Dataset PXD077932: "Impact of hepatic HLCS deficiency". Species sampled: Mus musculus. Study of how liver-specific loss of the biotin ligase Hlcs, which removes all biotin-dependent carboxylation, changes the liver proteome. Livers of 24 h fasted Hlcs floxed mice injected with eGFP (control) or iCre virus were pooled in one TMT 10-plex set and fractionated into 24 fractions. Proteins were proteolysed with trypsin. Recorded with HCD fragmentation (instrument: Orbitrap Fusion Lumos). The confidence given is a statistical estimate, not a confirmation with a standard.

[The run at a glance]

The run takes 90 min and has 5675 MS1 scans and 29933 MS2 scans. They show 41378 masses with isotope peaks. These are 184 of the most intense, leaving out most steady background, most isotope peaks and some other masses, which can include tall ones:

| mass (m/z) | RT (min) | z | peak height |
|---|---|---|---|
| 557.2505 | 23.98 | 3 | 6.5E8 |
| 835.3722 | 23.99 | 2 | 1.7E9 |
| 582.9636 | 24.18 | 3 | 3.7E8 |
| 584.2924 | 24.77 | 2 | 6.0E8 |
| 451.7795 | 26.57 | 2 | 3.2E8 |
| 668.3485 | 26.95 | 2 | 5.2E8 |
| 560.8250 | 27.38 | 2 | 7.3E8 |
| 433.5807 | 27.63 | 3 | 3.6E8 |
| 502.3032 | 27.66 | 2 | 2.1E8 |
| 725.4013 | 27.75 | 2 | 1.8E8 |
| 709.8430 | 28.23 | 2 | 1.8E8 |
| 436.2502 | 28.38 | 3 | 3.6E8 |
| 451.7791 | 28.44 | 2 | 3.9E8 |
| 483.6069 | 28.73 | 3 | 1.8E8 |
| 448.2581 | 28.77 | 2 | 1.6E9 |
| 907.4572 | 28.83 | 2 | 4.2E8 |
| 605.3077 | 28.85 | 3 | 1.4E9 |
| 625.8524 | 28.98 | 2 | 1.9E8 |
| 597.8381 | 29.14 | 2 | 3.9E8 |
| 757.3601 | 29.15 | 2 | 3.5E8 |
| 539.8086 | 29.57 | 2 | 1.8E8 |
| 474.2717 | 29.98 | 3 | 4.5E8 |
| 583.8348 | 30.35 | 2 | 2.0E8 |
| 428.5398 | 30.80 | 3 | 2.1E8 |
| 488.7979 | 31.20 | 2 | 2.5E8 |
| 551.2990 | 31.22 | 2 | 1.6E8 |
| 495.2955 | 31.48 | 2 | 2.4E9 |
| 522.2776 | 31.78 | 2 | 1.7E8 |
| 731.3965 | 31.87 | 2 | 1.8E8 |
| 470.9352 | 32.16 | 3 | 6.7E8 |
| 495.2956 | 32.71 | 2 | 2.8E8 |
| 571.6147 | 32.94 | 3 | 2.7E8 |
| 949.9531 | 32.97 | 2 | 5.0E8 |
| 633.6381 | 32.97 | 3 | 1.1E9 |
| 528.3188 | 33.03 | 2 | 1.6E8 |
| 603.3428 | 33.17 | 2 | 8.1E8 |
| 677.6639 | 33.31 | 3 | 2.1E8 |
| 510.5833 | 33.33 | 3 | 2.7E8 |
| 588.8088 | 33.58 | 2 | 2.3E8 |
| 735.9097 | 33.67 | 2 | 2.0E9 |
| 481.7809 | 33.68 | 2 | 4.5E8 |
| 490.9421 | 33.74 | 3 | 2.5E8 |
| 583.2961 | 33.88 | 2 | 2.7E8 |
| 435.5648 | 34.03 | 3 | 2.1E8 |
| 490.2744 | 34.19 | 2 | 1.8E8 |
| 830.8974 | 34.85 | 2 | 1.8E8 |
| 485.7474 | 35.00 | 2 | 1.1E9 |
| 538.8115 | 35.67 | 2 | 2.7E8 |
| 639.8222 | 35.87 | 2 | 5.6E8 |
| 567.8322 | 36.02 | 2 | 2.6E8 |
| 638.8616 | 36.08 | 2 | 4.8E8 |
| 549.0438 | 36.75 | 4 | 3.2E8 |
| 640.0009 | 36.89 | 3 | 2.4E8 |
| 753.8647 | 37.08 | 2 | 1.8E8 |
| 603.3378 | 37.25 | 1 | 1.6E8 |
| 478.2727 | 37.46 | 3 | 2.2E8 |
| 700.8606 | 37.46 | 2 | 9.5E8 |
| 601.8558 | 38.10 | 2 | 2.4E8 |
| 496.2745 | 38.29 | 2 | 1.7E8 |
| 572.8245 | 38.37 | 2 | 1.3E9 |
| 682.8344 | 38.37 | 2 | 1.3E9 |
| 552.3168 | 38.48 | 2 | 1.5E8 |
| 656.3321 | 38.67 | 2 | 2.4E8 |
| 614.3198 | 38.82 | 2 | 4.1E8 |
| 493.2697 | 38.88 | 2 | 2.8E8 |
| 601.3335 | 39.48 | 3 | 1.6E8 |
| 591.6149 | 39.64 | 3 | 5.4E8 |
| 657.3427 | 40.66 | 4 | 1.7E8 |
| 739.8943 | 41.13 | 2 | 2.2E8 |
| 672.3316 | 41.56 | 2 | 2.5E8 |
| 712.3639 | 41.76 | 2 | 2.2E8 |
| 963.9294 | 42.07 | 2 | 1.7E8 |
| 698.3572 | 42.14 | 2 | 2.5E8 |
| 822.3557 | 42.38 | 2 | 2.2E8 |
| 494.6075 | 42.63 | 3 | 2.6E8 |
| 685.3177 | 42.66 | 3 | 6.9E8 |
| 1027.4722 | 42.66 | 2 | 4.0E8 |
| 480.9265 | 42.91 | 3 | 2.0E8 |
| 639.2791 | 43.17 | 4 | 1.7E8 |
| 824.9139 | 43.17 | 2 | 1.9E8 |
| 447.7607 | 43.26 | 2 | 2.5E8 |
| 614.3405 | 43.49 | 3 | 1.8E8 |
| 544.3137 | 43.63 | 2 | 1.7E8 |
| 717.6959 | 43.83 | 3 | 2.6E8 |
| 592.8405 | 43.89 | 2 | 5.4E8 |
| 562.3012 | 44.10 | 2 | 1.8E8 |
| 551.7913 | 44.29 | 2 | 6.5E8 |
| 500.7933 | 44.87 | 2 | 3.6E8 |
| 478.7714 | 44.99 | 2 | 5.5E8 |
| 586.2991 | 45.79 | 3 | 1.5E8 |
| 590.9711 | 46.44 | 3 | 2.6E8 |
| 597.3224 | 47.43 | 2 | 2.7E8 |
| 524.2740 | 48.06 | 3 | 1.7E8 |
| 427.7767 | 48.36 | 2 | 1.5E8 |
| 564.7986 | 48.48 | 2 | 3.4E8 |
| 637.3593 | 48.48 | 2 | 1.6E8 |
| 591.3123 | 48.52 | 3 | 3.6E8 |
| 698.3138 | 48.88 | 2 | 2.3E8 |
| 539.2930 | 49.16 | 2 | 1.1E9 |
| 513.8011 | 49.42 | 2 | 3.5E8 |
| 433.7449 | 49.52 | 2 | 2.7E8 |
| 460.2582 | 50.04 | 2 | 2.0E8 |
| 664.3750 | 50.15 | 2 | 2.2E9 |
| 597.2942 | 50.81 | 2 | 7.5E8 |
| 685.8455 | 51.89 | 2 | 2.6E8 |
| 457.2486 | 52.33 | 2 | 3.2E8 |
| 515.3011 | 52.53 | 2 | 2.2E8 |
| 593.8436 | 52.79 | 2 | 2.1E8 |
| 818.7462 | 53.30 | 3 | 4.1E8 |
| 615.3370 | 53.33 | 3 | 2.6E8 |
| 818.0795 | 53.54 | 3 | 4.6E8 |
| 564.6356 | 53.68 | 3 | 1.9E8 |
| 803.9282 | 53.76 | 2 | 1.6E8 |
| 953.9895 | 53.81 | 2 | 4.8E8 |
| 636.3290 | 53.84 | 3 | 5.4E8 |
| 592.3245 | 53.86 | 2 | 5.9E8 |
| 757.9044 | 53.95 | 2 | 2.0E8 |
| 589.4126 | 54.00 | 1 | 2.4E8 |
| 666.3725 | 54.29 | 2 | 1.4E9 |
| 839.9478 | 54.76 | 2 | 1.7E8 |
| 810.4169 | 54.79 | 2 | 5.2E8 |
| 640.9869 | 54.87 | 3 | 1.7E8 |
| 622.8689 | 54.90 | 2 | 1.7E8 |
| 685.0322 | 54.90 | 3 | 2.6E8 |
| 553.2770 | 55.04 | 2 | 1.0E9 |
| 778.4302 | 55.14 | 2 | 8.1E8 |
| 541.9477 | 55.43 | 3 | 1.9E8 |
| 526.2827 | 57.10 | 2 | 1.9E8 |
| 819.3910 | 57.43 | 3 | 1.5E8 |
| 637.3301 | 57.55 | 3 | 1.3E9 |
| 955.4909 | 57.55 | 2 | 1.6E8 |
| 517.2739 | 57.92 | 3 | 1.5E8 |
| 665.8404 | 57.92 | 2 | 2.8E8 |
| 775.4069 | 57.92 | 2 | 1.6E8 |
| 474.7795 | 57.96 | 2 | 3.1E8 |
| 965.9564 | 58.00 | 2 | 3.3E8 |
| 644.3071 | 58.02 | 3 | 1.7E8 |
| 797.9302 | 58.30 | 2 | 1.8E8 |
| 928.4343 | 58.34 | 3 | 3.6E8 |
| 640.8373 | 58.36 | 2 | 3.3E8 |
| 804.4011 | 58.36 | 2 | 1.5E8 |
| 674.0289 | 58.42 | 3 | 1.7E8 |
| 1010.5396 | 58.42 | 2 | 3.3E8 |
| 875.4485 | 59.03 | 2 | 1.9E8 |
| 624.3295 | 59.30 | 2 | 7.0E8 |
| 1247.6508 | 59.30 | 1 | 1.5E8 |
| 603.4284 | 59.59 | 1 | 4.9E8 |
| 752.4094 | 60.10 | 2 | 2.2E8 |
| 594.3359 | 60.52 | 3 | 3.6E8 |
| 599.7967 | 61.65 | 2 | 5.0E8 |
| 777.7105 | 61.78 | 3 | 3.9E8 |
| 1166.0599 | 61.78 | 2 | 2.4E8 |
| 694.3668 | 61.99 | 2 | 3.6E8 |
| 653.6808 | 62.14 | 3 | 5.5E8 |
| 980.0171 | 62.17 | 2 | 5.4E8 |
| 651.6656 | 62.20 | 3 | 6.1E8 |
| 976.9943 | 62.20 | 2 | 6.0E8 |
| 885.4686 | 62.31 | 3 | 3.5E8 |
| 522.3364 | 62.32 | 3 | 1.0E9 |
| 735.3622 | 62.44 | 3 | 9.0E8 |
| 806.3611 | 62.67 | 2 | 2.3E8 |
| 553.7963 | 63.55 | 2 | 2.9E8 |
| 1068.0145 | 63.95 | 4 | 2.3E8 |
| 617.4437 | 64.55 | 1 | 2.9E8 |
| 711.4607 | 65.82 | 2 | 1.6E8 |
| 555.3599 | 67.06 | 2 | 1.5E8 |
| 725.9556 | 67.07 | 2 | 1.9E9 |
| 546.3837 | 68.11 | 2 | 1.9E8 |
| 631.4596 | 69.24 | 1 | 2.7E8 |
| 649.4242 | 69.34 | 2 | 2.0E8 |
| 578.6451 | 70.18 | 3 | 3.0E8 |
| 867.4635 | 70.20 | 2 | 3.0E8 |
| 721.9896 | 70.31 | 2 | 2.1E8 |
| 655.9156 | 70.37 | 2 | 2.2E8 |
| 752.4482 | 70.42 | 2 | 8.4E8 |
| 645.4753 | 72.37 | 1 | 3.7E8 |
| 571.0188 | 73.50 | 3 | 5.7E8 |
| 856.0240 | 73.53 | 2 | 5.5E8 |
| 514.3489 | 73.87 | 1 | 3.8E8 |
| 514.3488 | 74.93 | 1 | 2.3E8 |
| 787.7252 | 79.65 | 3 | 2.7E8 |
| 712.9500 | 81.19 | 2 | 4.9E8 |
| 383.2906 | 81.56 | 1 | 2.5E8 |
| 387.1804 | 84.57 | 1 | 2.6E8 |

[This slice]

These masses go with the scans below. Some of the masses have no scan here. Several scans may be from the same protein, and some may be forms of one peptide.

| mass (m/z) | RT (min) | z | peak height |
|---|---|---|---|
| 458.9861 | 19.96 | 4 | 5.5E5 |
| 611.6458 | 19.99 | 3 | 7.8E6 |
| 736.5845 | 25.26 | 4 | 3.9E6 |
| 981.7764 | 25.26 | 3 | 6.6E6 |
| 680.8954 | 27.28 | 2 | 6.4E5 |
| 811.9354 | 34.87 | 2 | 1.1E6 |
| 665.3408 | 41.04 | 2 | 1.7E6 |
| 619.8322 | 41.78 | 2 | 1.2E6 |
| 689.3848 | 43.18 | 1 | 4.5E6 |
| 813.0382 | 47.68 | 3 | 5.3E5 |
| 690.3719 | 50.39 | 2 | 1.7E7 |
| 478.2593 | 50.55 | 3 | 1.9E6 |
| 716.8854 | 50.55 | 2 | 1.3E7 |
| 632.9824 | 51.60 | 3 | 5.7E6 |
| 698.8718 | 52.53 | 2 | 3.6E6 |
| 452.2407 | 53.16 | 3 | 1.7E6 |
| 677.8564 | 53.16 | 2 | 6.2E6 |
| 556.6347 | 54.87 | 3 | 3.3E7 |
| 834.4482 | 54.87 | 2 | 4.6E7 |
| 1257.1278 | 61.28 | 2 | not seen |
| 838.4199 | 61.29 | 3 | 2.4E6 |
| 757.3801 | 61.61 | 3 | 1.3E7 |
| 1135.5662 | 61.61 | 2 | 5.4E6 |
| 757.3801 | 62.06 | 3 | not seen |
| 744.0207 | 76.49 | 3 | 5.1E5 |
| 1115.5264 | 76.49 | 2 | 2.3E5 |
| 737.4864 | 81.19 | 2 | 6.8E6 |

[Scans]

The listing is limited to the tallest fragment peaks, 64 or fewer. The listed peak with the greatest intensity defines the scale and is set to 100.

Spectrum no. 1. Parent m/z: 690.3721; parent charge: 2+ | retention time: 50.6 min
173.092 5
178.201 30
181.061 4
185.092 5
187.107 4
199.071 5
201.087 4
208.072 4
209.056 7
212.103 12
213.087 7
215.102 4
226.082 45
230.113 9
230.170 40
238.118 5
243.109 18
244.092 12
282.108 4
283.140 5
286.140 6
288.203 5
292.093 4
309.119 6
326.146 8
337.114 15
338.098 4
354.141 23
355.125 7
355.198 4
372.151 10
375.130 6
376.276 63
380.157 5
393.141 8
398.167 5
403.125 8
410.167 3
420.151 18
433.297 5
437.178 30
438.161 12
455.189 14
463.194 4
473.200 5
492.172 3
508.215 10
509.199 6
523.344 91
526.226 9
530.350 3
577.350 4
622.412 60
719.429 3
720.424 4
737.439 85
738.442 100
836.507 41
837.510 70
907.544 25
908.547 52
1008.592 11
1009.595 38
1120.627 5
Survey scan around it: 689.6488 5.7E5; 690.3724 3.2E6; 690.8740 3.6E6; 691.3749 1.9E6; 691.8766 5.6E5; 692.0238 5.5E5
First choice: ENQTAVDVFK(tmt) (99%)
Identified fragments:
173.092 → TA internal
187.107 → VD-CO internal
212.103 → QT-H2O internal
215.102 → VD internal
226.082 → b2-H2O+
230.113 → QT internal
230.170 → tag ion
243.109 → NQ internal
244.092 → b2+
286.140 → AVD internal
354.141 → b3-H2O+
355.125 → b3-NH3+
372.151 → b3+
376.276 → y1+
455.189 → b4-H2O+
473.200 → b4+
523.344 → y2+
526.226 → b5-H2O+
622.412 → y3+
719.429 → y4-H2O+
737.439 → y4+
836.507 → y5+
907.544 → y6+
1008.592 → y7+

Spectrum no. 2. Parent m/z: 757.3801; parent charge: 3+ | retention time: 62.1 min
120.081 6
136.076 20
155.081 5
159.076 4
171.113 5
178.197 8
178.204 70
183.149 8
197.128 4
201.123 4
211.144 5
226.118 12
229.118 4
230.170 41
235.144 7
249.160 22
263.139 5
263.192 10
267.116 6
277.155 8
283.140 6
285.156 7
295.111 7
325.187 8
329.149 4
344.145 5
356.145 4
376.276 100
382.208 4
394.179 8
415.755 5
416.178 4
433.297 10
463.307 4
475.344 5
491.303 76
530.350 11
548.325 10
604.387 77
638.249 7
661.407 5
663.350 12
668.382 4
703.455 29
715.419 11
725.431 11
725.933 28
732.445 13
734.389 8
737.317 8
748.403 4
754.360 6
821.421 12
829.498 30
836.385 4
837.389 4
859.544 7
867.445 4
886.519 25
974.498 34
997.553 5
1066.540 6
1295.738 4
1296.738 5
First choice: M(ox)FVDEVVTGQEC(cam)GVVLDK(tmt) (99%)
Identified fragments:
120.081 → immonium F
230.170 → tag ion
267.116 → a2+
295.111 → b2+
344.145 → VDE internal
376.276 → y1+
394.179 → b3+
416.178 → TGQE internal
491.303 → y2+
604.387 → y3+
638.249 → b5+
703.455 → y4+
737.317 → b6+
836.385 → b7+
859.544 → y6+

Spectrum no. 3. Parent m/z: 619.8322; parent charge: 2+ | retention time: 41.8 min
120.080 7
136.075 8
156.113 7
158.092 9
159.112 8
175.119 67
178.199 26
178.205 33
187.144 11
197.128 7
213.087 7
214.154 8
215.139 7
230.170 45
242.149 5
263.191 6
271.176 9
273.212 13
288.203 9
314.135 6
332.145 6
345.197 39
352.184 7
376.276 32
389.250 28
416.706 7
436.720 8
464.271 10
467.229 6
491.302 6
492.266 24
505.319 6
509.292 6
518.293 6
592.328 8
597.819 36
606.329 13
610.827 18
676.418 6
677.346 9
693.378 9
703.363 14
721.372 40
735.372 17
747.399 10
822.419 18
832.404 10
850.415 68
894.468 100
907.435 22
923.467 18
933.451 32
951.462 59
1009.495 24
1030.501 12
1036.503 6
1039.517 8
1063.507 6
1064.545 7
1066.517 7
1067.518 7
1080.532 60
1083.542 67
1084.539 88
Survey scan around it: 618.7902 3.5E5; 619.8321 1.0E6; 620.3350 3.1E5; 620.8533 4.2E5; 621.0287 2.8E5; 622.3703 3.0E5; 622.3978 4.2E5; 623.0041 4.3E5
First choice: (tmt)-DFQTETIR (99%)
Identified fragments:
120.080 → immonium F
158.092 → y1-NH3+
175.119 → y1+
187.144 → TI-CO internal
197.128 → TI-H2O internal
215.139 → TI internal
230.170 → tag ion
271.176 → y2-NH3+
288.203 → y2+
314.135 → TET-H2O internal
332.145 → TET internal
345.197 → b1+
389.250 → y3+
464.271 → a2+
492.266 → b2+
518.293 → y4+
592.328 → a3+
610.827 → p-H2O++
693.378 → a4+
703.363 → b4-H2O+
721.372 → b4+
747.399 → y6+
822.419 → a5+
832.404 → b5-H2O+
850.415 → b5+
894.468 → y7+
923.467 → a6+
933.451 → b6-H2O+
951.462 → b6+
1064.545 → b7+

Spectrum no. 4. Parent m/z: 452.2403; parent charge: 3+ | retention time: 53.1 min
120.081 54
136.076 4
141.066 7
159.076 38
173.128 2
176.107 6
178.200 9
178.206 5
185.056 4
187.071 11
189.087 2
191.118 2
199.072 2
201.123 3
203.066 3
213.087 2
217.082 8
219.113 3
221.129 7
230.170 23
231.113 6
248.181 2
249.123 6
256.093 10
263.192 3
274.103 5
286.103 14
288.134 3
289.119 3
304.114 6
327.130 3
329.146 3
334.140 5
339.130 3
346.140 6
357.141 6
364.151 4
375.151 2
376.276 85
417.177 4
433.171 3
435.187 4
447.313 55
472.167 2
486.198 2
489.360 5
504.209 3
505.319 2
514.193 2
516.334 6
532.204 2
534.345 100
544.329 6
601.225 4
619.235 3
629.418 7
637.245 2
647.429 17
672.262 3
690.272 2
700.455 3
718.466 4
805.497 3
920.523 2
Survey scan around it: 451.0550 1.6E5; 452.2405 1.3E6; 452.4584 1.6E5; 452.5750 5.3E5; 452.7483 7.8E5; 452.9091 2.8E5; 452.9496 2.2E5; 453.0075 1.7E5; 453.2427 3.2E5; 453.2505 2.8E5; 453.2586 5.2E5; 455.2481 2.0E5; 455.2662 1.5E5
First choice: DAFTDSALSAK(tmt) (99%)
Identified fragments:
120.081 → immonium F
159.076 → a2+
173.128 → LS-CO internal
185.056 → DS-H2O internal
187.071 → b2+
189.087 → TD-CO internal
191.118 → AF-CO internal
199.072 → TD-H2O internal
201.123 → LS internal
203.066 → DS internal
217.082 → TD internal
219.113 → AF internal
221.129 → FT-CO internal
230.170 → tag ion
231.113 → FT-H2O internal
249.123 → FT internal
256.093 → DSA-H2O internal
274.103 → DSA internal
286.103 → TDS-H2O internal
304.114 → TDS internal
334.140 → b3+
346.140 → FTD-H2O internal
364.151 → FTD internal
375.151 → TDSA internal
376.276 → y1+
417.177 → b4-H2O+
435.187 → b4+
447.313 → y2+
516.334 → y3-H2O+
532.204 → b5-H2O+
534.345 → y3+
619.235 → b6-H2O+
629.418 → y4-H2O+
637.245 → b6+
647.429 → y4+
690.272 → b7-H2O+
700.455 → y5-H2O+
718.466 → y5+
805.497 → y6+
920.523 → y7+

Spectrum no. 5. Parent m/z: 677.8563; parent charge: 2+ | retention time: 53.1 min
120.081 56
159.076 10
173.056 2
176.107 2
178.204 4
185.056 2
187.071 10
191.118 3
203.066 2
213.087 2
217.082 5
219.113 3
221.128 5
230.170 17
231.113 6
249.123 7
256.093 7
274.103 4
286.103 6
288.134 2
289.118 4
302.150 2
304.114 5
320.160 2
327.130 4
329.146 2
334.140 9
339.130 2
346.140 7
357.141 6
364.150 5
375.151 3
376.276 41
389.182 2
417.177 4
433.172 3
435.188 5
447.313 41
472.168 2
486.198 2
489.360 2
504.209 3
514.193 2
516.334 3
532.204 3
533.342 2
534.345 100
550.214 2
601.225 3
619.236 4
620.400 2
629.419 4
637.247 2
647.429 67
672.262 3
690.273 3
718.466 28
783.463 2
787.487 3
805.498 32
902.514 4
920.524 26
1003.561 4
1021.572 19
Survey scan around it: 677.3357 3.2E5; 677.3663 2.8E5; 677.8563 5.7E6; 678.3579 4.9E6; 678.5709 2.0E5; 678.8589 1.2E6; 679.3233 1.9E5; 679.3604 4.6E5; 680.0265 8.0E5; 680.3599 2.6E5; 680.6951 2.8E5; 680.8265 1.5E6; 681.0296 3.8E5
Same neutral mass as scan 4, in a different charge state and at about the same time. The peaks in common include that scan's b6+, y1+, y2+, y3+, y4+, y5+, y6+ and y7+.
First choice: DAFTDSALSAK(tmt) (99%)
Identified fragments:
120.081 → immonium F
159.076 → a2+
185.056 → DS-H2O internal
187.071 → b2+
191.118 → AF-CO internal
203.066 → DS internal
217.082 → TD internal
219.113 → AF internal
221.128 → FT-CO internal
230.170 → tag ion
231.113 → FT-H2O internal
249.123 → FT internal
256.093 → DSA-H2O internal
274.103 → DSA internal
286.103 → TDS-H2O internal
302.150 → AFT-H2O internal
304.114 → TDS internal
320.160 → AFT internal
334.140 → b3+
346.140 → FTD-H2O internal
364.150 → FTD internal
375.151 → TDSA internal
376.276 → y1+
417.177 → b4-H2O+
435.188 → b4+
447.313 → y2+
516.334 → y3-H2O+
532.204 → b5-H2O+
534.345 → y3+
550.214 → b5+
619.236 → b6-H2O+
629.419 → y4-H2O+
637.247 → b6+
647.429 → y4+
690.273 → b7-H2O+
718.466 → y5+
787.487 → y6-H2O+
805.498 → y6+
902.514 → y7-H2O+
920.524 → y7+
1003.561 → y8-H2O+
1021.572 → y8+

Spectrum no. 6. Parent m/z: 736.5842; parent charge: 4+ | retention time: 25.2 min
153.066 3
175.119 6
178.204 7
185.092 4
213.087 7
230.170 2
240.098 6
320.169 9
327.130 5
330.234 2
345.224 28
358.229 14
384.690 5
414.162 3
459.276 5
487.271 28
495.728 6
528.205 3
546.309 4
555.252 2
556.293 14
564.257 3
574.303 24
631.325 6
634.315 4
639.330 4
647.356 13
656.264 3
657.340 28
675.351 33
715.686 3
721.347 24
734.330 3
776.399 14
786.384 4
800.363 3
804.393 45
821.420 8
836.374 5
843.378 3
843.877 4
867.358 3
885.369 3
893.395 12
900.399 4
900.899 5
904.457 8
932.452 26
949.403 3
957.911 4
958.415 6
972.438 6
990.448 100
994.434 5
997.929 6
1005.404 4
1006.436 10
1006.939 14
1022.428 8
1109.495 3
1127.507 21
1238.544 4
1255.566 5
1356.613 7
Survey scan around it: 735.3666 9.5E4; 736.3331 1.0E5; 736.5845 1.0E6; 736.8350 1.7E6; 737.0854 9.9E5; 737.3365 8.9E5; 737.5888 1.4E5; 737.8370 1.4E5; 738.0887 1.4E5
First choice: (tmt)-GAESTEQPDNSNQTQHPGDSSSDGLR (99%)
Identified fragments:
175.119 → y1+
185.092 → PD-CO internal
213.087 → PD internal
230.170 → tag ion
327.130 → PDN internal
330.234 → a2+
345.224 → y3+
358.229 → b2+
414.162 → PDNS internal
459.276 → a3+
487.271 → b3+
495.728 → y10++
528.205 → PDNSN internal
546.309 → a4+
555.252 → y11-H2O++
556.293 → b4-H2O+
564.257 → y11++
574.303 → b4+
634.315 → y6+
647.356 → a5+
656.264 → PDNSNQ internal
657.340 → b5-H2O+
675.351 → b5+
721.347 → y7+
734.330 → y14-NH3++
776.399 → a6+
786.384 → b6-H2O+
804.393 → b6+
836.374 → y8+
843.378 → y16++
843.877 → y16++ isotope
893.395 → y9+
900.399 → y17++
900.899 → y17++ isotope
904.457 → a7+
932.452 → b7+
949.403 → y18-NH3++
957.911 → y18++
958.415 → y18++ isotope
972.438 → y10-H2O+
990.448 → y10+
997.929 → y19-NH3++
1006.436 → y19++
1006.939 → y19++ isotope
1109.495 → y11-H2O+
1127.507 → y11+
1238.544 → y12-NH3+
1255.566 → y12+
1356.613 → y13+

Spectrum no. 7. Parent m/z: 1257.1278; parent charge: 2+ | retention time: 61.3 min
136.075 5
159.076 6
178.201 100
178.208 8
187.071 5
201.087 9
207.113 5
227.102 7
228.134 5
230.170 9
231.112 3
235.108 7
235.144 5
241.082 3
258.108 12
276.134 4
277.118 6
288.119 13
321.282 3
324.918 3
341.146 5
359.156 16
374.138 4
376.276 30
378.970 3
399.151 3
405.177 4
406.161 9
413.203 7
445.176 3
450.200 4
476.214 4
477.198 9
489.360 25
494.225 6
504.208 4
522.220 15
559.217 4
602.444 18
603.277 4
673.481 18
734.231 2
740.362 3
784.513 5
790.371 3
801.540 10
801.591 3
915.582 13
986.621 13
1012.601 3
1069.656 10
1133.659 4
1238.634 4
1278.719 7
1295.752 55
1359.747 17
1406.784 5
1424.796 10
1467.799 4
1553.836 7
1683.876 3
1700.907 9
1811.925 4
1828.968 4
First choice: TGEAYVQFEEPEM(ox)ANQALLK(tmt) (99%)
Identified fragments:
136.075 → immonium Y
159.076 → b2+
230.170 → tag ion
258.108 → GEA internal
288.119 → b3+
341.146 → b4-H2O+
359.156 → b4+
374.138 → PEM(ox) internal
376.276 → y1+
405.177 → QFE internal
406.161 → FEE internal
445.176 → PEM(ox)A internal
489.360 → y2+
494.225 → a5+
504.208 → b5-H2O+
522.220 → b5+
559.217 → PEM(ox)AN internal
602.444 → y3+
603.277 → b6-H2O+
673.481 → y4+
784.513 → y5-NH3+
801.540 → y5+
915.582 → y6+
986.621 → y7+
1069.656 → y8-CH4SO+
1133.659 → y8+
1295.752 → y10-CH4SO+
1359.747 → y10+
1424.796 → y11-CH4SO+
1553.836 → y12-CH4SO+
1700.907 → y13-CH4SO+
1828.968 → y14-CH4SO+

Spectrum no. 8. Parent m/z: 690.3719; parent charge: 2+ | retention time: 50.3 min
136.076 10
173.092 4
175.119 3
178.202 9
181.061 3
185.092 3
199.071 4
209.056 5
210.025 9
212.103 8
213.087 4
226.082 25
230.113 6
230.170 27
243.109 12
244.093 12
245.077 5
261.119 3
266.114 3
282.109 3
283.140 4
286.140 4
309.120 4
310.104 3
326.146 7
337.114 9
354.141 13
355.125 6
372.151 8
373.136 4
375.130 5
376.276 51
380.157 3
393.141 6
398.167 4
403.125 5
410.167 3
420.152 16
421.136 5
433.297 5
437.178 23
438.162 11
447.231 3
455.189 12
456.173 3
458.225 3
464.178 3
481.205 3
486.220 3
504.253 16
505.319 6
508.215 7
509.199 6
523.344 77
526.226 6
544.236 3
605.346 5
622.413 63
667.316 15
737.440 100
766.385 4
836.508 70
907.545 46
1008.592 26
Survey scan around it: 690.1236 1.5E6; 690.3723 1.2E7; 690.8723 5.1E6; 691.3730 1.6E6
The same precursor as scan 1 and at about the same time. Shared peaks include that scan's b3+, y1+, y2+, y3+, y4+, y5+, y6+ and y7+.
First choice: ENQTAVDVFK(tmt) (99%)
Identified fragments:
173.092 → TA internal
212.103 → QT-H2O internal
226.082 → b2-H2O+
230.113 → QT internal
230.170 → tag ion
243.109 → NQ internal
244.093 → b2+
286.140 → AVD internal
354.141 → b3-H2O+
355.125 → b3-NH3+
372.151 → b3+
376.276 → y1+
455.189 → b4-H2O+
456.173 → b4-NH3+
523.344 → y2+
526.226 → b5-H2O+
544.236 → b5+
622.413 → y3+
737.440 → y4+
836.508 → y5+
907.545 → y6+
1008.592 → y7+

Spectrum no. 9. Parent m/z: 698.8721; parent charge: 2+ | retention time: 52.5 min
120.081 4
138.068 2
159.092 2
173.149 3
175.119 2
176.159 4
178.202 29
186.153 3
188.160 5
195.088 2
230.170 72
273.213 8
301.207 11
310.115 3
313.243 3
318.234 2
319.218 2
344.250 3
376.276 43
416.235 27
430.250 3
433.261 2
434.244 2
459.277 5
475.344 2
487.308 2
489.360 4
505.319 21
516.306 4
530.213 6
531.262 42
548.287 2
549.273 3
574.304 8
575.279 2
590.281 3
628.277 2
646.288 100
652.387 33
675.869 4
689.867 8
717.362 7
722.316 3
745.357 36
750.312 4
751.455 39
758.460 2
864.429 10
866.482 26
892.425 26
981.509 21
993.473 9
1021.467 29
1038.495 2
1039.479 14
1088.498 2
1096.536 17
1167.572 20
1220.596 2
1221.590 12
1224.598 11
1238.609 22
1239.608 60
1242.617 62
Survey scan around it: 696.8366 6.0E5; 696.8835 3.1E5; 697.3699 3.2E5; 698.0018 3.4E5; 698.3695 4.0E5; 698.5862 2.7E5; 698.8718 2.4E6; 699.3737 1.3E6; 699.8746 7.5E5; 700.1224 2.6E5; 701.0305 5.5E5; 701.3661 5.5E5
First choice: (tmt)-ADDDVFEK(tmt) (99%)
Identified fragments:
120.081 → immonium F
230.170 → tag ion
273.213 → a1+
301.207 → b1+
376.276 → y1+
416.235 → b2+
487.308 → y2-H2O+
505.319 → y2+
531.262 → b3+
628.277 → b4-H2O+
646.288 → b4+
652.387 → y3+
689.867 → p-H2O++
717.362 → a5+
745.357 → b5+
751.455 → y4+
864.429 → a6+
866.482 → y5+
892.425 → b6+
981.509 → y6+
993.473 → a7+
1021.467 → b7+
1096.536 → y7+

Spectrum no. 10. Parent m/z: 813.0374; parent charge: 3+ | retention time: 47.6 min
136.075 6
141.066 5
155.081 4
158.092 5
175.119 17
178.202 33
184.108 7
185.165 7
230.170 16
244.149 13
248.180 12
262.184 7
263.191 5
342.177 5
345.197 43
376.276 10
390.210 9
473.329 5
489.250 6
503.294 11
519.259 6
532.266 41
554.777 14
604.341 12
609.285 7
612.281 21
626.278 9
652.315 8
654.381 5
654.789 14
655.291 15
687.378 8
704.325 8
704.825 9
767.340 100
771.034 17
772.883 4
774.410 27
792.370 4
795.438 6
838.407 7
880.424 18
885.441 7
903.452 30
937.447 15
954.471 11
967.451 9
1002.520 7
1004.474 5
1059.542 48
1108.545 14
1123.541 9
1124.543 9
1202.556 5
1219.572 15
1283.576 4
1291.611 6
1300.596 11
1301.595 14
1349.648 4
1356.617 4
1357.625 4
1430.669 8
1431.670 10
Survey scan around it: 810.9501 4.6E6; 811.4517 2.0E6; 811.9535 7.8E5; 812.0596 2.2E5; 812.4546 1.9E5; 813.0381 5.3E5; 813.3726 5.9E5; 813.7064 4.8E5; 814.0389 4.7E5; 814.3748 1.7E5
First choice: (tmt)-NGSYDIGM(ox)AC(cam)GVESM(ox)TLSQR (90%)
Identified fragments:
136.075 → immonium Y
158.092 → y1-NH3+
175.119 → y1+
230.170 → tag ion
390.210 → y3+
503.294 → y4+
604.341 → y5+
687.378 → y6-CH4SO+
774.410 → y7-CH4SO+
838.407 → y7+
903.452 → y8-CH4SO+
967.451 → y8+
1002.520 → y9-CH4SO+
1059.542 → y10-CH4SO+
1123.541 → y10+
1124.543 → y10+ isotope
1219.572 → y11-CH4SO+
1283.576 → y11+

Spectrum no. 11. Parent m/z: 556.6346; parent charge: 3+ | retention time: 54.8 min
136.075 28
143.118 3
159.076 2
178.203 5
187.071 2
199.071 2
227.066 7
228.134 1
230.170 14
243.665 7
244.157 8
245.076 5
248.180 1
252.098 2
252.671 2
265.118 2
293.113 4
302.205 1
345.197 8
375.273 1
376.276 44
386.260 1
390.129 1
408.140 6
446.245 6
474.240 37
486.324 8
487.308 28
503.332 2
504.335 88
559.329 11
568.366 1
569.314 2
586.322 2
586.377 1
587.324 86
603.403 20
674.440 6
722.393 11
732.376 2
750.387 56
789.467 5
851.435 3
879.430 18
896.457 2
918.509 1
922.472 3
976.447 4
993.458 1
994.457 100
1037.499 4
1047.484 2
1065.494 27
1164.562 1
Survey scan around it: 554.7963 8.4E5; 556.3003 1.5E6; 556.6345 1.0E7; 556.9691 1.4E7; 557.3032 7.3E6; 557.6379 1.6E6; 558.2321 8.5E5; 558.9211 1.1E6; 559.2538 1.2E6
First choice: (tmt)-DELYEDAVQK(tmt) (99%)
Identified fragments:
136.075 → immonium Y
159.076 → DA-CO internal
187.071 → DA internal
227.066 → ED-H2O internal
228.134 → VQ internal
230.170 → tag ion
244.157 → y2-NH3++
245.076 → ED internal
252.671 → y2++
265.118 → YE-CO internal
293.113 → YE internal
302.205 → y3++
345.197 → b1+
376.276 → y1+
390.129 → YED-H2O internal
408.140 → YED internal
446.245 → a2+
474.240 → b2+
486.324 → y2-H2O+
487.308 → y2-NH3+
504.335 → y2+
559.329 → a3+
569.314 → b3-H2O+
586.377 → y3-NH3+
587.324 → b3+
603.403 → y3+
674.440 → y4+
722.393 → a4+
732.376 → b4-H2O+
750.387 → b4+
789.467 → y5+
851.435 → a5+
879.430 → b5+
918.509 → y6+
976.447 → b6-H2O+
994.457 → b6+
1037.499 → a7+
1047.484 → b7-H2O+
1065.494 → b7+
1164.562 → b8+

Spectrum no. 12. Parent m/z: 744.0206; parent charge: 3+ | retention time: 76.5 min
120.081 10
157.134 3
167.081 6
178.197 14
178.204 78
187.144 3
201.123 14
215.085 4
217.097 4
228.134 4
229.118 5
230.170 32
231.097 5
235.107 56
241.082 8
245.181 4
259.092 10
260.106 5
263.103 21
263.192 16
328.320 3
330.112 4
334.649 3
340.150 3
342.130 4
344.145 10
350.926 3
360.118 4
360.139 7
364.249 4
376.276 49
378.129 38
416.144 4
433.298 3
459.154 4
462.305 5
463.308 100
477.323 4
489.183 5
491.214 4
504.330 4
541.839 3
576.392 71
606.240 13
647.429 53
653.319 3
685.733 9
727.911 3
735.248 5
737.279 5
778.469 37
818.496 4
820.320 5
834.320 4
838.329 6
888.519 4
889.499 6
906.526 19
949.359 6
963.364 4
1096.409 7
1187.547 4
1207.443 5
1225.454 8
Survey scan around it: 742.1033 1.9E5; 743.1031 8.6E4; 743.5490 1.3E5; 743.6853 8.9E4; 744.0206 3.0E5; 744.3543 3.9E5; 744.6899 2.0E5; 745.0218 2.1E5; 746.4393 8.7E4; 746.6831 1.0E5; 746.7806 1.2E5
First choice: DFDLDMTEEEVQMALSK(tmt) (99%)
Identified fragments:
120.081 → immonium F
201.123 → LS internal
228.134 → VQ internal
229.118 → DL internal
230.170 → tag ion
231.097 → TE internal
235.107 → a2+
241.082 → EE-H2O internal
259.092 → EE internal
260.106 → QM internal
263.103 → b2+
342.130 → TEE-H2O internal
344.145 → DLD internal
360.118 → b3-H2O+
360.139 → TEE internal
376.276 → y1+
378.129 → b3+
463.308 → y2+
489.183 → TEEE internal
491.214 → b4+
576.392 → y3+
606.240 → b5+
647.429 → y4+
737.279 → b6+
778.469 → y5+
820.320 → b7-H2O+
838.329 → b7+
888.519 → y6-H2O+
889.499 → y6-NH3+
906.526 → y6+
949.359 → b8-H2O+
1096.409 → b9+
1207.443 → b10-H2O+
1225.454 → b10+

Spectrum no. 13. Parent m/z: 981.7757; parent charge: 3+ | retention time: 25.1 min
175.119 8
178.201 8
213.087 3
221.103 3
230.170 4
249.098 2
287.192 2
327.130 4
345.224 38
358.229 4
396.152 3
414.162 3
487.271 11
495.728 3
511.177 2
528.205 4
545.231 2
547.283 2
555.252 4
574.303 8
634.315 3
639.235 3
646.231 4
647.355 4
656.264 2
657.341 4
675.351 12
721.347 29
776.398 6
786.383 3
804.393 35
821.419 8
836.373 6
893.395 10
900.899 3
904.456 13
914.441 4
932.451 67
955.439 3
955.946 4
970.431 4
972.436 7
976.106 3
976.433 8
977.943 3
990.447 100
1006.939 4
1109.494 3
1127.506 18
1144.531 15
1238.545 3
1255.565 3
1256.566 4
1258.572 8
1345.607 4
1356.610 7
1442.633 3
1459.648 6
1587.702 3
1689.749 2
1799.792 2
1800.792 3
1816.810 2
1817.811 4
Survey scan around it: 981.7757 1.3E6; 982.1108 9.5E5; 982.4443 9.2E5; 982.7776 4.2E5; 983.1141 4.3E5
Same neutral mass as scan 6, at another charge and at about the same time. The peaks in common include that scan's y7+, y8+, y9+, y10+, y10++, y11+, y12+ and y13+.
First choice: (tmt)-GAESTEQPDNSNQTQHPGDSSSDGLR (99%)
Identified fragments:
175.119 → y1+
213.087 → PD internal
230.170 → tag ion
287.192 → b1+
327.130 → PDN internal
345.224 → y3+
358.229 → b2+
414.162 → PDNS internal
487.271 → b3+
495.728 → y10++
528.205 → PDNSN internal
547.283 → y5+
555.252 → y11-H2O++
574.303 → b4+
634.315 → y6+
647.355 → a5+
656.264 → PDNSNQ internal
657.341 → b5-H2O+
675.351 → b5+
721.347 → y7+
776.398 → a6+
786.383 → b6-H2O+
804.393 → b6+
836.373 → y8+
893.395 → y9+
904.456 → a7+
914.441 → b7-H2O+
932.451 → b7+
972.436 → y10-H2O+
976.106 → p-NH3+++
976.433 → p-NH3+++ isotope
990.447 → y10+
1109.494 → y11-H2O+
1127.506 → y11+
1144.531 → b9+
1238.545 → y12-NH3+
1255.565 → y12+
1256.566 → y12+ isotope
1258.572 → b10+
1345.607 → b11+
1356.610 → y13+
1442.633 → b12-NH3+
1459.648 → b12+
1587.702 → b13+
1799.792 → y17+
1800.792 → y17+ isotope
1816.810 → b15+
1817.811 → b15+ isotope

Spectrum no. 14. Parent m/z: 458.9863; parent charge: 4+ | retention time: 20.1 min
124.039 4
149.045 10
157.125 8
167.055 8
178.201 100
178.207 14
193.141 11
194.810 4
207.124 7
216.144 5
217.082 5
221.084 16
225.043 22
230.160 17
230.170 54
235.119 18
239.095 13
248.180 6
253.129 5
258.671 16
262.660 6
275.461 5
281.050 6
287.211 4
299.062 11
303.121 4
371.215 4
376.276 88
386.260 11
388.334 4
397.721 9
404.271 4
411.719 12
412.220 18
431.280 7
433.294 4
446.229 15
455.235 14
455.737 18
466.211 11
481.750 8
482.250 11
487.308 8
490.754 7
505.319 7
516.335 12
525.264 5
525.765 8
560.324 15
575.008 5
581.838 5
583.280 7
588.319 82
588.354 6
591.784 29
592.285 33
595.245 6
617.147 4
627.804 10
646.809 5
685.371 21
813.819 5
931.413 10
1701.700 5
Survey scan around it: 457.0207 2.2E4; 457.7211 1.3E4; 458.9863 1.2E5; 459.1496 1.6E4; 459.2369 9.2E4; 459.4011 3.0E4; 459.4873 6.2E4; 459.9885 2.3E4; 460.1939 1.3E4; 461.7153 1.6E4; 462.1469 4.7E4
First choice: (tmt)-GTAEPHSASDAGM(ox)K(tmt) (99%)
Identified fragments:
230.170 → tag ion
376.276 → y1+
411.719 → b6++
431.280 → a3+
446.229 → b7-H2O++
455.235 → b7++
481.750 → b8-H2O++
490.754 → b8++
516.335 → y3-CH4SO+
525.264 → b9-H2O++
560.324 → a4+
588.319 → b4+
591.784 → b10++
592.285 → b10++ isotope
595.245 → PHSASD internal
646.809 → b12-H2O++
685.371 → b5+

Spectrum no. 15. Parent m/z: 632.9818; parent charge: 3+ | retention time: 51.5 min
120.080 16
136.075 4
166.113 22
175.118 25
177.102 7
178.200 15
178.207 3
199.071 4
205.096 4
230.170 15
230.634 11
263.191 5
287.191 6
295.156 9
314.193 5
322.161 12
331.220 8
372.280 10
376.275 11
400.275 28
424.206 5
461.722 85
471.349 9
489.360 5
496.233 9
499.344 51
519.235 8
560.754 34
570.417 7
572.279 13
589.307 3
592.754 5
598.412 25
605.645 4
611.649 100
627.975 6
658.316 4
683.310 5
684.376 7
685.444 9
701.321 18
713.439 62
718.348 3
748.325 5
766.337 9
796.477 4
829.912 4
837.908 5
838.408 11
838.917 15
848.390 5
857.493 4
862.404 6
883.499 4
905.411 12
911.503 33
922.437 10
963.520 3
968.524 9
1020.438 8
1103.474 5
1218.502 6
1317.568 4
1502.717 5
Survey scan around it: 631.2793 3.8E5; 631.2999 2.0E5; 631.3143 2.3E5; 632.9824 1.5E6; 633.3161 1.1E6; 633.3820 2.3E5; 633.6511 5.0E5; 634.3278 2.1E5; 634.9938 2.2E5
First choice: (tmt)-GLVVDM(ox)N(deam)GFEEERR (99%)
Identified fragments:
120.080 → immonium F
166.113 → y2++
175.118 → y1+
177.102 → GF-CO internal
205.096 → GF internal
230.170 → tag ion
230.634 → y3++
287.191 → b1+
295.156 → y4++
314.193 → y2-NH3+
331.220 → y2+
372.280 → a2+
400.275 → b2+
424.206 → y6-H2O++
461.722 → y7++
471.349 → a3+
499.344 → b3+
519.235 → y8++
560.754 → y9-CH4SO++
570.417 → a4+
572.279 → y4-NH3+
589.307 → y4+
592.754 → y9++
598.412 → b4+
611.649 → p-CH4SO+++
685.444 → a5+
701.321 → y5-NH3+
713.439 → b5+
718.348 → y5+
796.477 → b6-CH4SO+
848.390 → y6-NH3+
905.411 → y7-NH3+
911.503 → b7-CH4SO+
922.437 → y7+
968.524 → b8-CH4SO+
1020.438 → y8-NH3+
1502.717 → b12-CH4SO+

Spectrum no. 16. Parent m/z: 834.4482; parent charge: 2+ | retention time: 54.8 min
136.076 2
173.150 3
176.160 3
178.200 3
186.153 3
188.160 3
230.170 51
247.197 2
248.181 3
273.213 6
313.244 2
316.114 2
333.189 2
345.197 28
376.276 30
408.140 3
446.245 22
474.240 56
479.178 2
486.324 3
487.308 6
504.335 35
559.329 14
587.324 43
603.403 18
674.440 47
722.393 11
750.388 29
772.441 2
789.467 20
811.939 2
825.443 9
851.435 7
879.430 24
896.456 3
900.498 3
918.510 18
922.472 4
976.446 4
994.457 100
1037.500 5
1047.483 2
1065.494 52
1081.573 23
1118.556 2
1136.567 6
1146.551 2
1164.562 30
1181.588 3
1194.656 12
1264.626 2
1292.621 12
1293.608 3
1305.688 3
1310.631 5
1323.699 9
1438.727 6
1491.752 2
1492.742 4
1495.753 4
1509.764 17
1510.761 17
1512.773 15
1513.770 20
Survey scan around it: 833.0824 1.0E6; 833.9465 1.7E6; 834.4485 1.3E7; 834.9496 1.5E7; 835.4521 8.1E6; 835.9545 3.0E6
The same neutral mass as scan 11, at another charge and at about the same time. Recurring here: scan 11's b7+, b8+, y1+, y2+, y3+, y4+, y5+ and y6+.
First choice: (tmt)-DELYEDAVQK(tmt) (99%)
Identified fragments:
136.076 → immonium Y
230.170 → tag ion
316.114 → EDA internal
345.197 → b1+
376.276 → y1+
408.140 → YED internal
446.245 → a2+
474.240 → b2+
479.178 → YEDA internal
486.324 → y2-H2O+
487.308 → y2-NH3+
504.335 → y2+
559.329 → a3+
587.324 → b3+
603.403 → y3+
674.440 → y4+
722.393 → a4+
750.388 → b4+
772.441 → y5-NH3+
789.467 → y5+
825.443 → p-H2O++
851.435 → a5+
879.430 → b5+
900.498 → y6-H2O+
918.510 → y6+
976.446 → b6-H2O+
994.457 → b6+
1037.500 → a7+
1047.483 → b7-H2O+
1065.494 → b7+
1081.573 → y7+
1136.567 → a8+
1146.551 → b8-H2O+
1164.562 → b8+
1194.656 → y8+
1264.626 → a9+
1292.621 → b9+
1305.688 → y9-H2O+
1323.699 → y9+

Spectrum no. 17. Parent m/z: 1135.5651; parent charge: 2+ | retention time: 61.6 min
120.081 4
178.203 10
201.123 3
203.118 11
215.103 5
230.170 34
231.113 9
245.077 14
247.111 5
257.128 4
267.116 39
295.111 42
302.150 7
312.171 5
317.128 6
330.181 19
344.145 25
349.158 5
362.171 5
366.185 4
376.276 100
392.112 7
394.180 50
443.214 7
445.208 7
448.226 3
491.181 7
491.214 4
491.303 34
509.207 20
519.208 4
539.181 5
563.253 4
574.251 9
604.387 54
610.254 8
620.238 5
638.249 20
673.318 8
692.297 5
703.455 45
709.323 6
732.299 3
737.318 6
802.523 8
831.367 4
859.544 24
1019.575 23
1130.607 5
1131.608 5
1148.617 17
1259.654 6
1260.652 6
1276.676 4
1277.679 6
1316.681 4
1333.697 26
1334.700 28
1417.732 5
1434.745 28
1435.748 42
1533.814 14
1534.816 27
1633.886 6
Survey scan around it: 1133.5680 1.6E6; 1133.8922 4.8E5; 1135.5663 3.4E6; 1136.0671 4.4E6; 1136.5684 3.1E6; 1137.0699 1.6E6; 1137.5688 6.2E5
Same neutral mass as scan 2, in a different charge state and at about the same time. Shared peaks include that scan's b3+, b5+, b6+, y1+, y2+, y3+, y4+ and y6+.
First choice: M(ox)FVDEVVTGQEC(cam)GVVLDK(tmt) (99%)
Identified fragments:
120.081 → immonium F
201.123 → VT internal
215.103 → VD internal
230.170 → tag ion
231.113 → b2-CH4SO+
245.077 → DE internal
267.116 → a2+
295.111 → b2+
317.128 → C(cam)GV internal
330.181 → b3-CH4SO+
344.145 → VDE internal
362.171 → FVD internal
366.185 → a3+
376.276 → y1+
394.180 → b3+
443.214 → VDEV internal
445.208 → b4-CH4SO+
491.214 → FVDE internal
491.303 → y2+
509.207 → b4+
574.251 → b5-CH4SO+
604.387 → y3+
610.254 → a5+
620.238 → b5-H2O+
638.249 → b5+
673.318 → b6-CH4SO+
703.455 → y4+
709.323 → a6+
737.318 → b6+
802.523 → y5+
859.544 → y6+
1019.575 → y7+
1130.607 → y8-H2O+
1131.608 → y8-H2O+ isotope
1148.617 → y8+
1259.654 → y9-NH3+
1260.652 → y9-NH3+ isotope
1276.676 → y9+
1277.679 → y9+ isotope
1316.681 → y10-NH3+
1333.697 → y10+
1334.700 → y10+ isotope
1417.732 → y11-NH3+
1434.745 → y11+
1435.748 → y11+ isotope
1533.814 → y12+

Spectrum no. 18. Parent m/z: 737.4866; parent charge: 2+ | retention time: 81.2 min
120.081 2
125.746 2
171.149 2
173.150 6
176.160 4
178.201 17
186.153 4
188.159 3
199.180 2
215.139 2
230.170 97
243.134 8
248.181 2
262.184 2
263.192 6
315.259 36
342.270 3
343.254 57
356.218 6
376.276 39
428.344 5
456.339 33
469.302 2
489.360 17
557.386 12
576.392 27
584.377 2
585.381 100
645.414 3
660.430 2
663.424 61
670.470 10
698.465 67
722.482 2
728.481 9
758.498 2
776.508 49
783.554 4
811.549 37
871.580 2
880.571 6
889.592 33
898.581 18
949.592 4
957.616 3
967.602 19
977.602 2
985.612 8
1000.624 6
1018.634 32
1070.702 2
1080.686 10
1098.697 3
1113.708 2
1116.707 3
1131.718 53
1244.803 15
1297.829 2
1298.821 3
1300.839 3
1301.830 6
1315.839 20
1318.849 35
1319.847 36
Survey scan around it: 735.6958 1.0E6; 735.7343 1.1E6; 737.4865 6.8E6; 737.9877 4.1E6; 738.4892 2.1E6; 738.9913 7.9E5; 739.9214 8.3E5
First choice: (tmt)-ILEIISSLK(tmt) (99%)
Identified fragments:
215.139 → LE-CO internal
230.170 → tag ion
243.134 → LE internal
315.259 → a1+
343.254 → b1+
356.218 → LEI internal
376.276 → y1+
428.344 → a2+
456.339 → b2+
469.302 → LEII internal
489.360 → y2+
557.386 → a3+
576.392 → y3+
585.381 → b3+
645.414 → y4-H2O+
663.424 → y4+
670.470 → a4+
698.465 → b4+
728.481 → p-H2O++
758.498 → y5-H2O+
776.508 → y5+
783.554 → a5+
811.549 → b5+
871.580 → y6-H2O+
880.571 → b6-H2O+
889.592 → y6+
898.581 → b6+
957.616 → a7+
967.602 → b7-H2O+
985.612 → b7+
1000.624 → y7-H2O+
1018.634 → y7+
1070.702 → a8+
1080.686 → b8-H2O+
1098.697 → b8+
1113.708 → y8-H2O+
1131.718 → y8+

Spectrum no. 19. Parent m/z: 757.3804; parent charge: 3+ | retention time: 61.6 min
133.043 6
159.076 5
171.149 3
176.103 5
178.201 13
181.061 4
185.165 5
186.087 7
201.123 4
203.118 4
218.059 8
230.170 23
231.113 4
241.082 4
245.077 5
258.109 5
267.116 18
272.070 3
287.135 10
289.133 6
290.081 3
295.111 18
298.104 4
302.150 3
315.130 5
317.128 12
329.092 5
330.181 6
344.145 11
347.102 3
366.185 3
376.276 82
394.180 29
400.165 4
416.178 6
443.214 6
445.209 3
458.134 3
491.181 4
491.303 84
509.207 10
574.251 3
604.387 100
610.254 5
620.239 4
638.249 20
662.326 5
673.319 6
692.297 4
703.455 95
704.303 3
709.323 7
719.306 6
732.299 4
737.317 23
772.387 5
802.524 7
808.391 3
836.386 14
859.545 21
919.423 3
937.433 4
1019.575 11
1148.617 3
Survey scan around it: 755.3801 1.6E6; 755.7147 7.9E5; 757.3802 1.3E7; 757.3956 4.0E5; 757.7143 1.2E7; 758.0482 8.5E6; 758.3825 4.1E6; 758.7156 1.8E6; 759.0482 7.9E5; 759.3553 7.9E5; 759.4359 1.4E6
The same precursor as scan 2 and at about the same time. The peaks in common include that scan's b5+, b6+, b7+, y1+, y2+, y3+, y4+ and y6+.
First choice: M(ox)FVDEVVTGQEC(cam)GVVLDK(tmt) (99%)
Identified fragments:
133.043 → immonium C(cam)
159.076 → TG internal
186.087 → GQ internal
201.123 → VT internal
218.059 → C(cam)G internal
230.170 → tag ion
231.113 → b2-CH4SO+
245.077 → DE internal
258.109 → QE internal
267.116 → a2+
272.070 → EC(cam)-H2O internal
287.135 → TGQ internal
290.081 → EC(cam) internal
295.111 → b2+
315.130 → GQE internal
317.128 → C(cam)GV internal
329.092 → EC(cam)G-H2O internal
330.181 → b3-CH4SO+
344.145 → VDE internal
347.102 → EC(cam)G internal
366.185 → a3+
376.276 → y1+
394.180 → b3+
416.178 → TGQE internal
443.214 → VDEV internal
445.209 → b4-CH4SO+
491.303 → y2+
509.207 → b4+
574.251 → b5-CH4SO+
604.387 → y3+
610.254 → a5+
620.239 → b5-H2O+
638.249 → b5+
673.319 → b6-CH4SO+
703.455 → y4+
709.323 → a6+
719.306 → b6-H2O+
737.317 → b6+
772.387 → b7-CH4SO+
802.524 → y5+
808.391 → a7+
836.386 → b7+
859.545 → y6+
919.423 → b8-H2O+
937.433 → b8+
1019.575 → y7+
1148.617 → y8+

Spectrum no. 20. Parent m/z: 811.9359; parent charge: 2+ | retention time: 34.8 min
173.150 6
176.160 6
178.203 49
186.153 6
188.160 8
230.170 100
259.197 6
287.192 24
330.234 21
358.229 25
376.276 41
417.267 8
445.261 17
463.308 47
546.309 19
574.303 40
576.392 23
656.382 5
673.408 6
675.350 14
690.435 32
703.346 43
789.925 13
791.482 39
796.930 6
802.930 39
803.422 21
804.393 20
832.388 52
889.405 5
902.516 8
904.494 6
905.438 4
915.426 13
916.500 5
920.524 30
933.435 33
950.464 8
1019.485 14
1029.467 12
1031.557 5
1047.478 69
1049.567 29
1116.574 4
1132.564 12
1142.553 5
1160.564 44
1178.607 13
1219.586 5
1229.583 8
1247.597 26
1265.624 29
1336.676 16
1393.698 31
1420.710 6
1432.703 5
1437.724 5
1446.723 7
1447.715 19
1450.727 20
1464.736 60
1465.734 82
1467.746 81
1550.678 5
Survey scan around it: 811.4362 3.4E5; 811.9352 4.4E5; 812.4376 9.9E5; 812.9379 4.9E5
First choice: (tmt)-ENTEETNSLK(tmt) (70%)
Identified fragments:
230.170 → tag ion
376.276 → y1+
445.261 → a2+
546.309 → a3+
574.303 → b3+
576.392 → y3+
673.408 → y4-NH3+
675.350 → a4+
690.435 → y4+
703.346 → b4+
791.482 → y5+
802.930 → p-H2O++
803.422 → p-NH3++
804.393 → a5+
832.388 → b5+
902.516 → y6-H2O+
905.438 → a6+
915.426 → b6-H2O+
920.524 → y6+
933.435 → b6+
1019.485 → a7+
1029.467 → b7-H2O+
1031.557 → y7-H2O+
1047.478 → b7+
1049.567 → y7+
1229.583 → b9-H2O+
1247.597 → b9+

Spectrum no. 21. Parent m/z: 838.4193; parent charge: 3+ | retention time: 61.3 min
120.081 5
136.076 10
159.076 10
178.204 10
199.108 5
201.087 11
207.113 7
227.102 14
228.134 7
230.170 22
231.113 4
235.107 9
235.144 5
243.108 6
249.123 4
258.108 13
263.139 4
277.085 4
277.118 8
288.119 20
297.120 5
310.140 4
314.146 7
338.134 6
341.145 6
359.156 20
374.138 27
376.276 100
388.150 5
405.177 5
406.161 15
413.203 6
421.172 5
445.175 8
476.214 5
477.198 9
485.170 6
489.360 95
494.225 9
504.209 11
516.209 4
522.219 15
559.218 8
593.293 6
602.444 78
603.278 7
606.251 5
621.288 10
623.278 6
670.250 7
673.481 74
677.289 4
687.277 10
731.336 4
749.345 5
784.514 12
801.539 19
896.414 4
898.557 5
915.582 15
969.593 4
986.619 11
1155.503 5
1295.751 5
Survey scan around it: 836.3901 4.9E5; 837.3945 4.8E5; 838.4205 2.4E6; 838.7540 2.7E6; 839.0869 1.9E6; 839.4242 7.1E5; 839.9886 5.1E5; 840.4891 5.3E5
Same neutral mass as scan 7, at another charge and at about the same time. The peaks in common include that scan's b5+, y1+, y2+, y3+, y4+, y5+, y6+ and y7+.
First choice: TGEAYVQFEEPEM(ox)ANQALLK(tmt) (95%); or TGEAYVQFEEP(ox)EMANQALLK(tmt) (5%)
Identified fragments for the first candidate:
120.081 → immonium F
136.076 → immonium Y
159.076 → b2+
199.108 → EP-CO internal
201.087 → EA internal
207.113 → AY-CO internal
227.102 → EP internal
228.134 → VQ internal
230.170 → tag ion
235.107 → AY internal
235.144 → YV-CO internal
243.108 → NQ internal
249.123 → FE-CO internal
258.108 → GEA internal
263.139 → YV internal
277.085 → EM(ox) internal
277.118 → FE internal
288.119 → b3+
314.146 → ANQ internal
341.145 → b4-H2O+
359.156 → b4+
374.138 → PEM(ox) internal
376.276 → y1+
388.150 → FEE-H2O internal
405.177 → QFE internal
406.161 → FEE internal
421.172 → GEAY internal
445.175 → PEM(ox)A internal
489.360 → y2+
494.225 → a5+
504.209 → b5-H2O+
522.219 → b5+
559.218 → PEM(ox)AN internal
593.293 → a6+
602.444 → y3+
603.278 → b6-H2O+
621.288 → b6+
673.481 → y4+
687.277 → PEM(ox)ANQ internal
731.336 → b7-H2O+
749.345 → b7+
784.514 → y5-NH3+
801.539 → y5+
896.414 → b8+
898.557 → y6-NH3+
915.582 → y6+
969.593 → y7-NH3+
986.619 → y7+
1295.751 → y10-CH4SO+

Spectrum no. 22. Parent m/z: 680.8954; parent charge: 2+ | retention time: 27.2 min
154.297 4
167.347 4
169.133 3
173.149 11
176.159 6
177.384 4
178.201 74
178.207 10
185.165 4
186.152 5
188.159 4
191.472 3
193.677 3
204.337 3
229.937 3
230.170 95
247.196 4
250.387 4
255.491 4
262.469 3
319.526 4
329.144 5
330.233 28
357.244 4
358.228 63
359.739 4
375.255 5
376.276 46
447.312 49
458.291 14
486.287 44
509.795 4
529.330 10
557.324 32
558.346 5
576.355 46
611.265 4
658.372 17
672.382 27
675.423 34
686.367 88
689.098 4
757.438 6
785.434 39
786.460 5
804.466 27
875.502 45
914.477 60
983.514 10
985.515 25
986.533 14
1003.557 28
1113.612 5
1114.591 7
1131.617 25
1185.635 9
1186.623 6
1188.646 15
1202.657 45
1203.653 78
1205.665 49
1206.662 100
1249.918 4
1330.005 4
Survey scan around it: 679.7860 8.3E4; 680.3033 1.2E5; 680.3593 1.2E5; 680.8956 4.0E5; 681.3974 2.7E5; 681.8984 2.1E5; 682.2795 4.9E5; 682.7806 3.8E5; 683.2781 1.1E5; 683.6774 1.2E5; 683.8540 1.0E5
First choice: (tmt)-QQAEVEAK(tmt) (99%)
Identified fragments:
230.170 → tag ion
329.144 → QAE internal
330.233 → a1+
358.228 → b1+
376.276 → y1+
447.312 → y2+
458.291 → a2+
486.287 → b2+
529.330 → a3+
557.324 → b3+
558.346 → y3-H2O+
576.355 → y3+
658.372 → a4+
672.382 → p-NH3++
675.423 → y4+
686.367 → b4+
757.438 → a5+
785.434 → b5+
786.460 → y5-H2O+
804.466 → y5+
875.502 → y6+
914.477 → b6+
985.515 → b7+
986.533 → y7-NH3+
1003.557 → y7+

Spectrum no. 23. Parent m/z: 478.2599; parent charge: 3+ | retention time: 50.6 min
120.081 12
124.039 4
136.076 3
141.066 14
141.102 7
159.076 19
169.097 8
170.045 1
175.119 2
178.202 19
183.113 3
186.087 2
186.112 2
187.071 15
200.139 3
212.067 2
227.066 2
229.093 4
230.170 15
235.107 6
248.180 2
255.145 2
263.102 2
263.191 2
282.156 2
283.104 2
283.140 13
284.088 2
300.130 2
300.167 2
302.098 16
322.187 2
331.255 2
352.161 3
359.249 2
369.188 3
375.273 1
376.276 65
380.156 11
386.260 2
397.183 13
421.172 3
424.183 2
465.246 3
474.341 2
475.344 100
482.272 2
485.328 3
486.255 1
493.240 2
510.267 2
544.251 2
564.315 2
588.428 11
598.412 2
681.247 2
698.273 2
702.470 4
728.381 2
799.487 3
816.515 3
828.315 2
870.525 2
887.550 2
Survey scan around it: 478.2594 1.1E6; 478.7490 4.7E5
First choice: GEDFPANNIVK(tmt) (99%)
Identified fragments:
120.081 → immonium F
141.102 → PA-CO internal
159.076 → a2+
169.097 → PA internal
186.087 → AN internal
187.071 → b2+
229.093 → NN internal
230.170 → tag ion
235.107 → DF-CO internal
263.102 → DF internal
283.140 → PAN internal
284.088 → b3-H2O+
300.130 → ANN internal
302.098 → b3+
359.249 → y1-NH3+
376.276 → y1+
397.183 → PANN internal
475.344 → y2+
510.267 → PANNI internal
588.428 → y3+
702.470 → y4+
799.487 → y5-NH3+
816.515 → y5+
828.315 → b8-NH3+
870.525 → y6-NH3+
887.550 → y6+

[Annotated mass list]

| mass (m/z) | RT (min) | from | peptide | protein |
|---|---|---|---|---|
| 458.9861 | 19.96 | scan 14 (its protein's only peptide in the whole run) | (tmt)-GTAEPHSASDAGM(ox)K(tmt) | Abhd12 (rests on one peptide) |
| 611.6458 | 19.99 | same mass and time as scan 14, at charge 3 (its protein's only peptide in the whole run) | (tmt)-GTAEPHSASDAGM(ox)K(tmt) | Abhd12 (rests on one peptide) |
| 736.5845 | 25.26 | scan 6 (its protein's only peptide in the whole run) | (tmt)-GAESTEQPDNSNQTQHPGDSSSDGLR | Herpud1 (rests on one peptide) |
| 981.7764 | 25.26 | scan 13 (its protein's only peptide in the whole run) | (tmt)-GAESTEQPDNSNQTQHPGDSSSDGLR | Herpud1 (rests on one peptide) |
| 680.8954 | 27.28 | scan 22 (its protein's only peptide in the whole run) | (tmt)-QQAEVEAK(tmt) | Vps13a (rests on one peptide) |
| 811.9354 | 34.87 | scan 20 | (tmt)-ENTEETNSLK(tmt) (uncertain) | - |
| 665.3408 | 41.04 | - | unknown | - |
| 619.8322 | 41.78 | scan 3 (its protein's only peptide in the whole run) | (tmt)-DFQTETIR | Ubxn7 (rests on one peptide) |
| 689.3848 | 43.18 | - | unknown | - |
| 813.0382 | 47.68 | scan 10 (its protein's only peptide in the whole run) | (tmt)-NGSYDIGM(ox)AC(cam)GVESM(ox)TLSQR | Acaa1b (rests on one peptide) |
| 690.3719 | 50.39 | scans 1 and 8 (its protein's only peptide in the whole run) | ENQTAVDVFK(tmt) | Rheb (rests on one peptide) |
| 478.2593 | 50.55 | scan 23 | GEDFPANNIVK(tmt) | Ssr1 |
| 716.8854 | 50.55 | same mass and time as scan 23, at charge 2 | GEDFPANNIVK(tmt) | Ssr1 |
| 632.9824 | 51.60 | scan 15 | (tmt)-GLVVDM(ox)N(deam)GFEEERR | Aars1 |
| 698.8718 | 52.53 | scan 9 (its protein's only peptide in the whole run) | (tmt)-ADDDVFEK(tmt) | Eif4g3 (rests on one peptide) |
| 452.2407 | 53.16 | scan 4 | DAFTDSALSAK(tmt) | Atxn2 |
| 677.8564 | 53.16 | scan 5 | DAFTDSALSAK(tmt) | Atxn2 |
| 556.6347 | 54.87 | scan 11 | (tmt)-DELYEDAVQK(tmt) | Acox2 |
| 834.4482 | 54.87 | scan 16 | (tmt)-DELYEDAVQK(tmt) | Acox2 |
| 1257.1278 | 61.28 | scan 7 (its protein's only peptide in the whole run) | TGEAYVQFEEPEM(ox)ANQALLK(tmt) | Grsf1 (rests on one peptide) |
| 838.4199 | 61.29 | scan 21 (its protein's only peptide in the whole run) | TGEAYVQFEEPEM(ox)ANQALLK(tmt) (site uncertain) | Grsf1 (rests on one peptide) |
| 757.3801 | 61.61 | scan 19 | M(ox)FVDEVVTGQEC(cam)GVVLDK(tmt) | Aars1 |
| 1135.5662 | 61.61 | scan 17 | M(ox)FVDEVVTGQEC(cam)GVVLDK(tmt) | Aars1 |
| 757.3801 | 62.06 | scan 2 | M(ox)FVDEVVTGQEC(cam)GVVLDK(tmt) | Aars1 |
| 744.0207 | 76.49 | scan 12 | DFDLDMTEEEVQMALSK(tmt) | Bsdc1 |
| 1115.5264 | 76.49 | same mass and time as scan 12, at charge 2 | DFDLDMTEEEVQMALSK(tmt) | Bsdc1 |
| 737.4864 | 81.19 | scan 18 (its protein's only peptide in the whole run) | (tmt)-ILEIISSLK(tmt) | Hexb (rests on one peptide) |

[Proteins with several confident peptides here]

- Scans 2, 15, 17 and 19: 2 peptides of Alanine--tRNA ligase, cytoplasmic (Aars1, Q8BGQ7). These scans cover residues 433-446 and 514-531 of its 968 residues.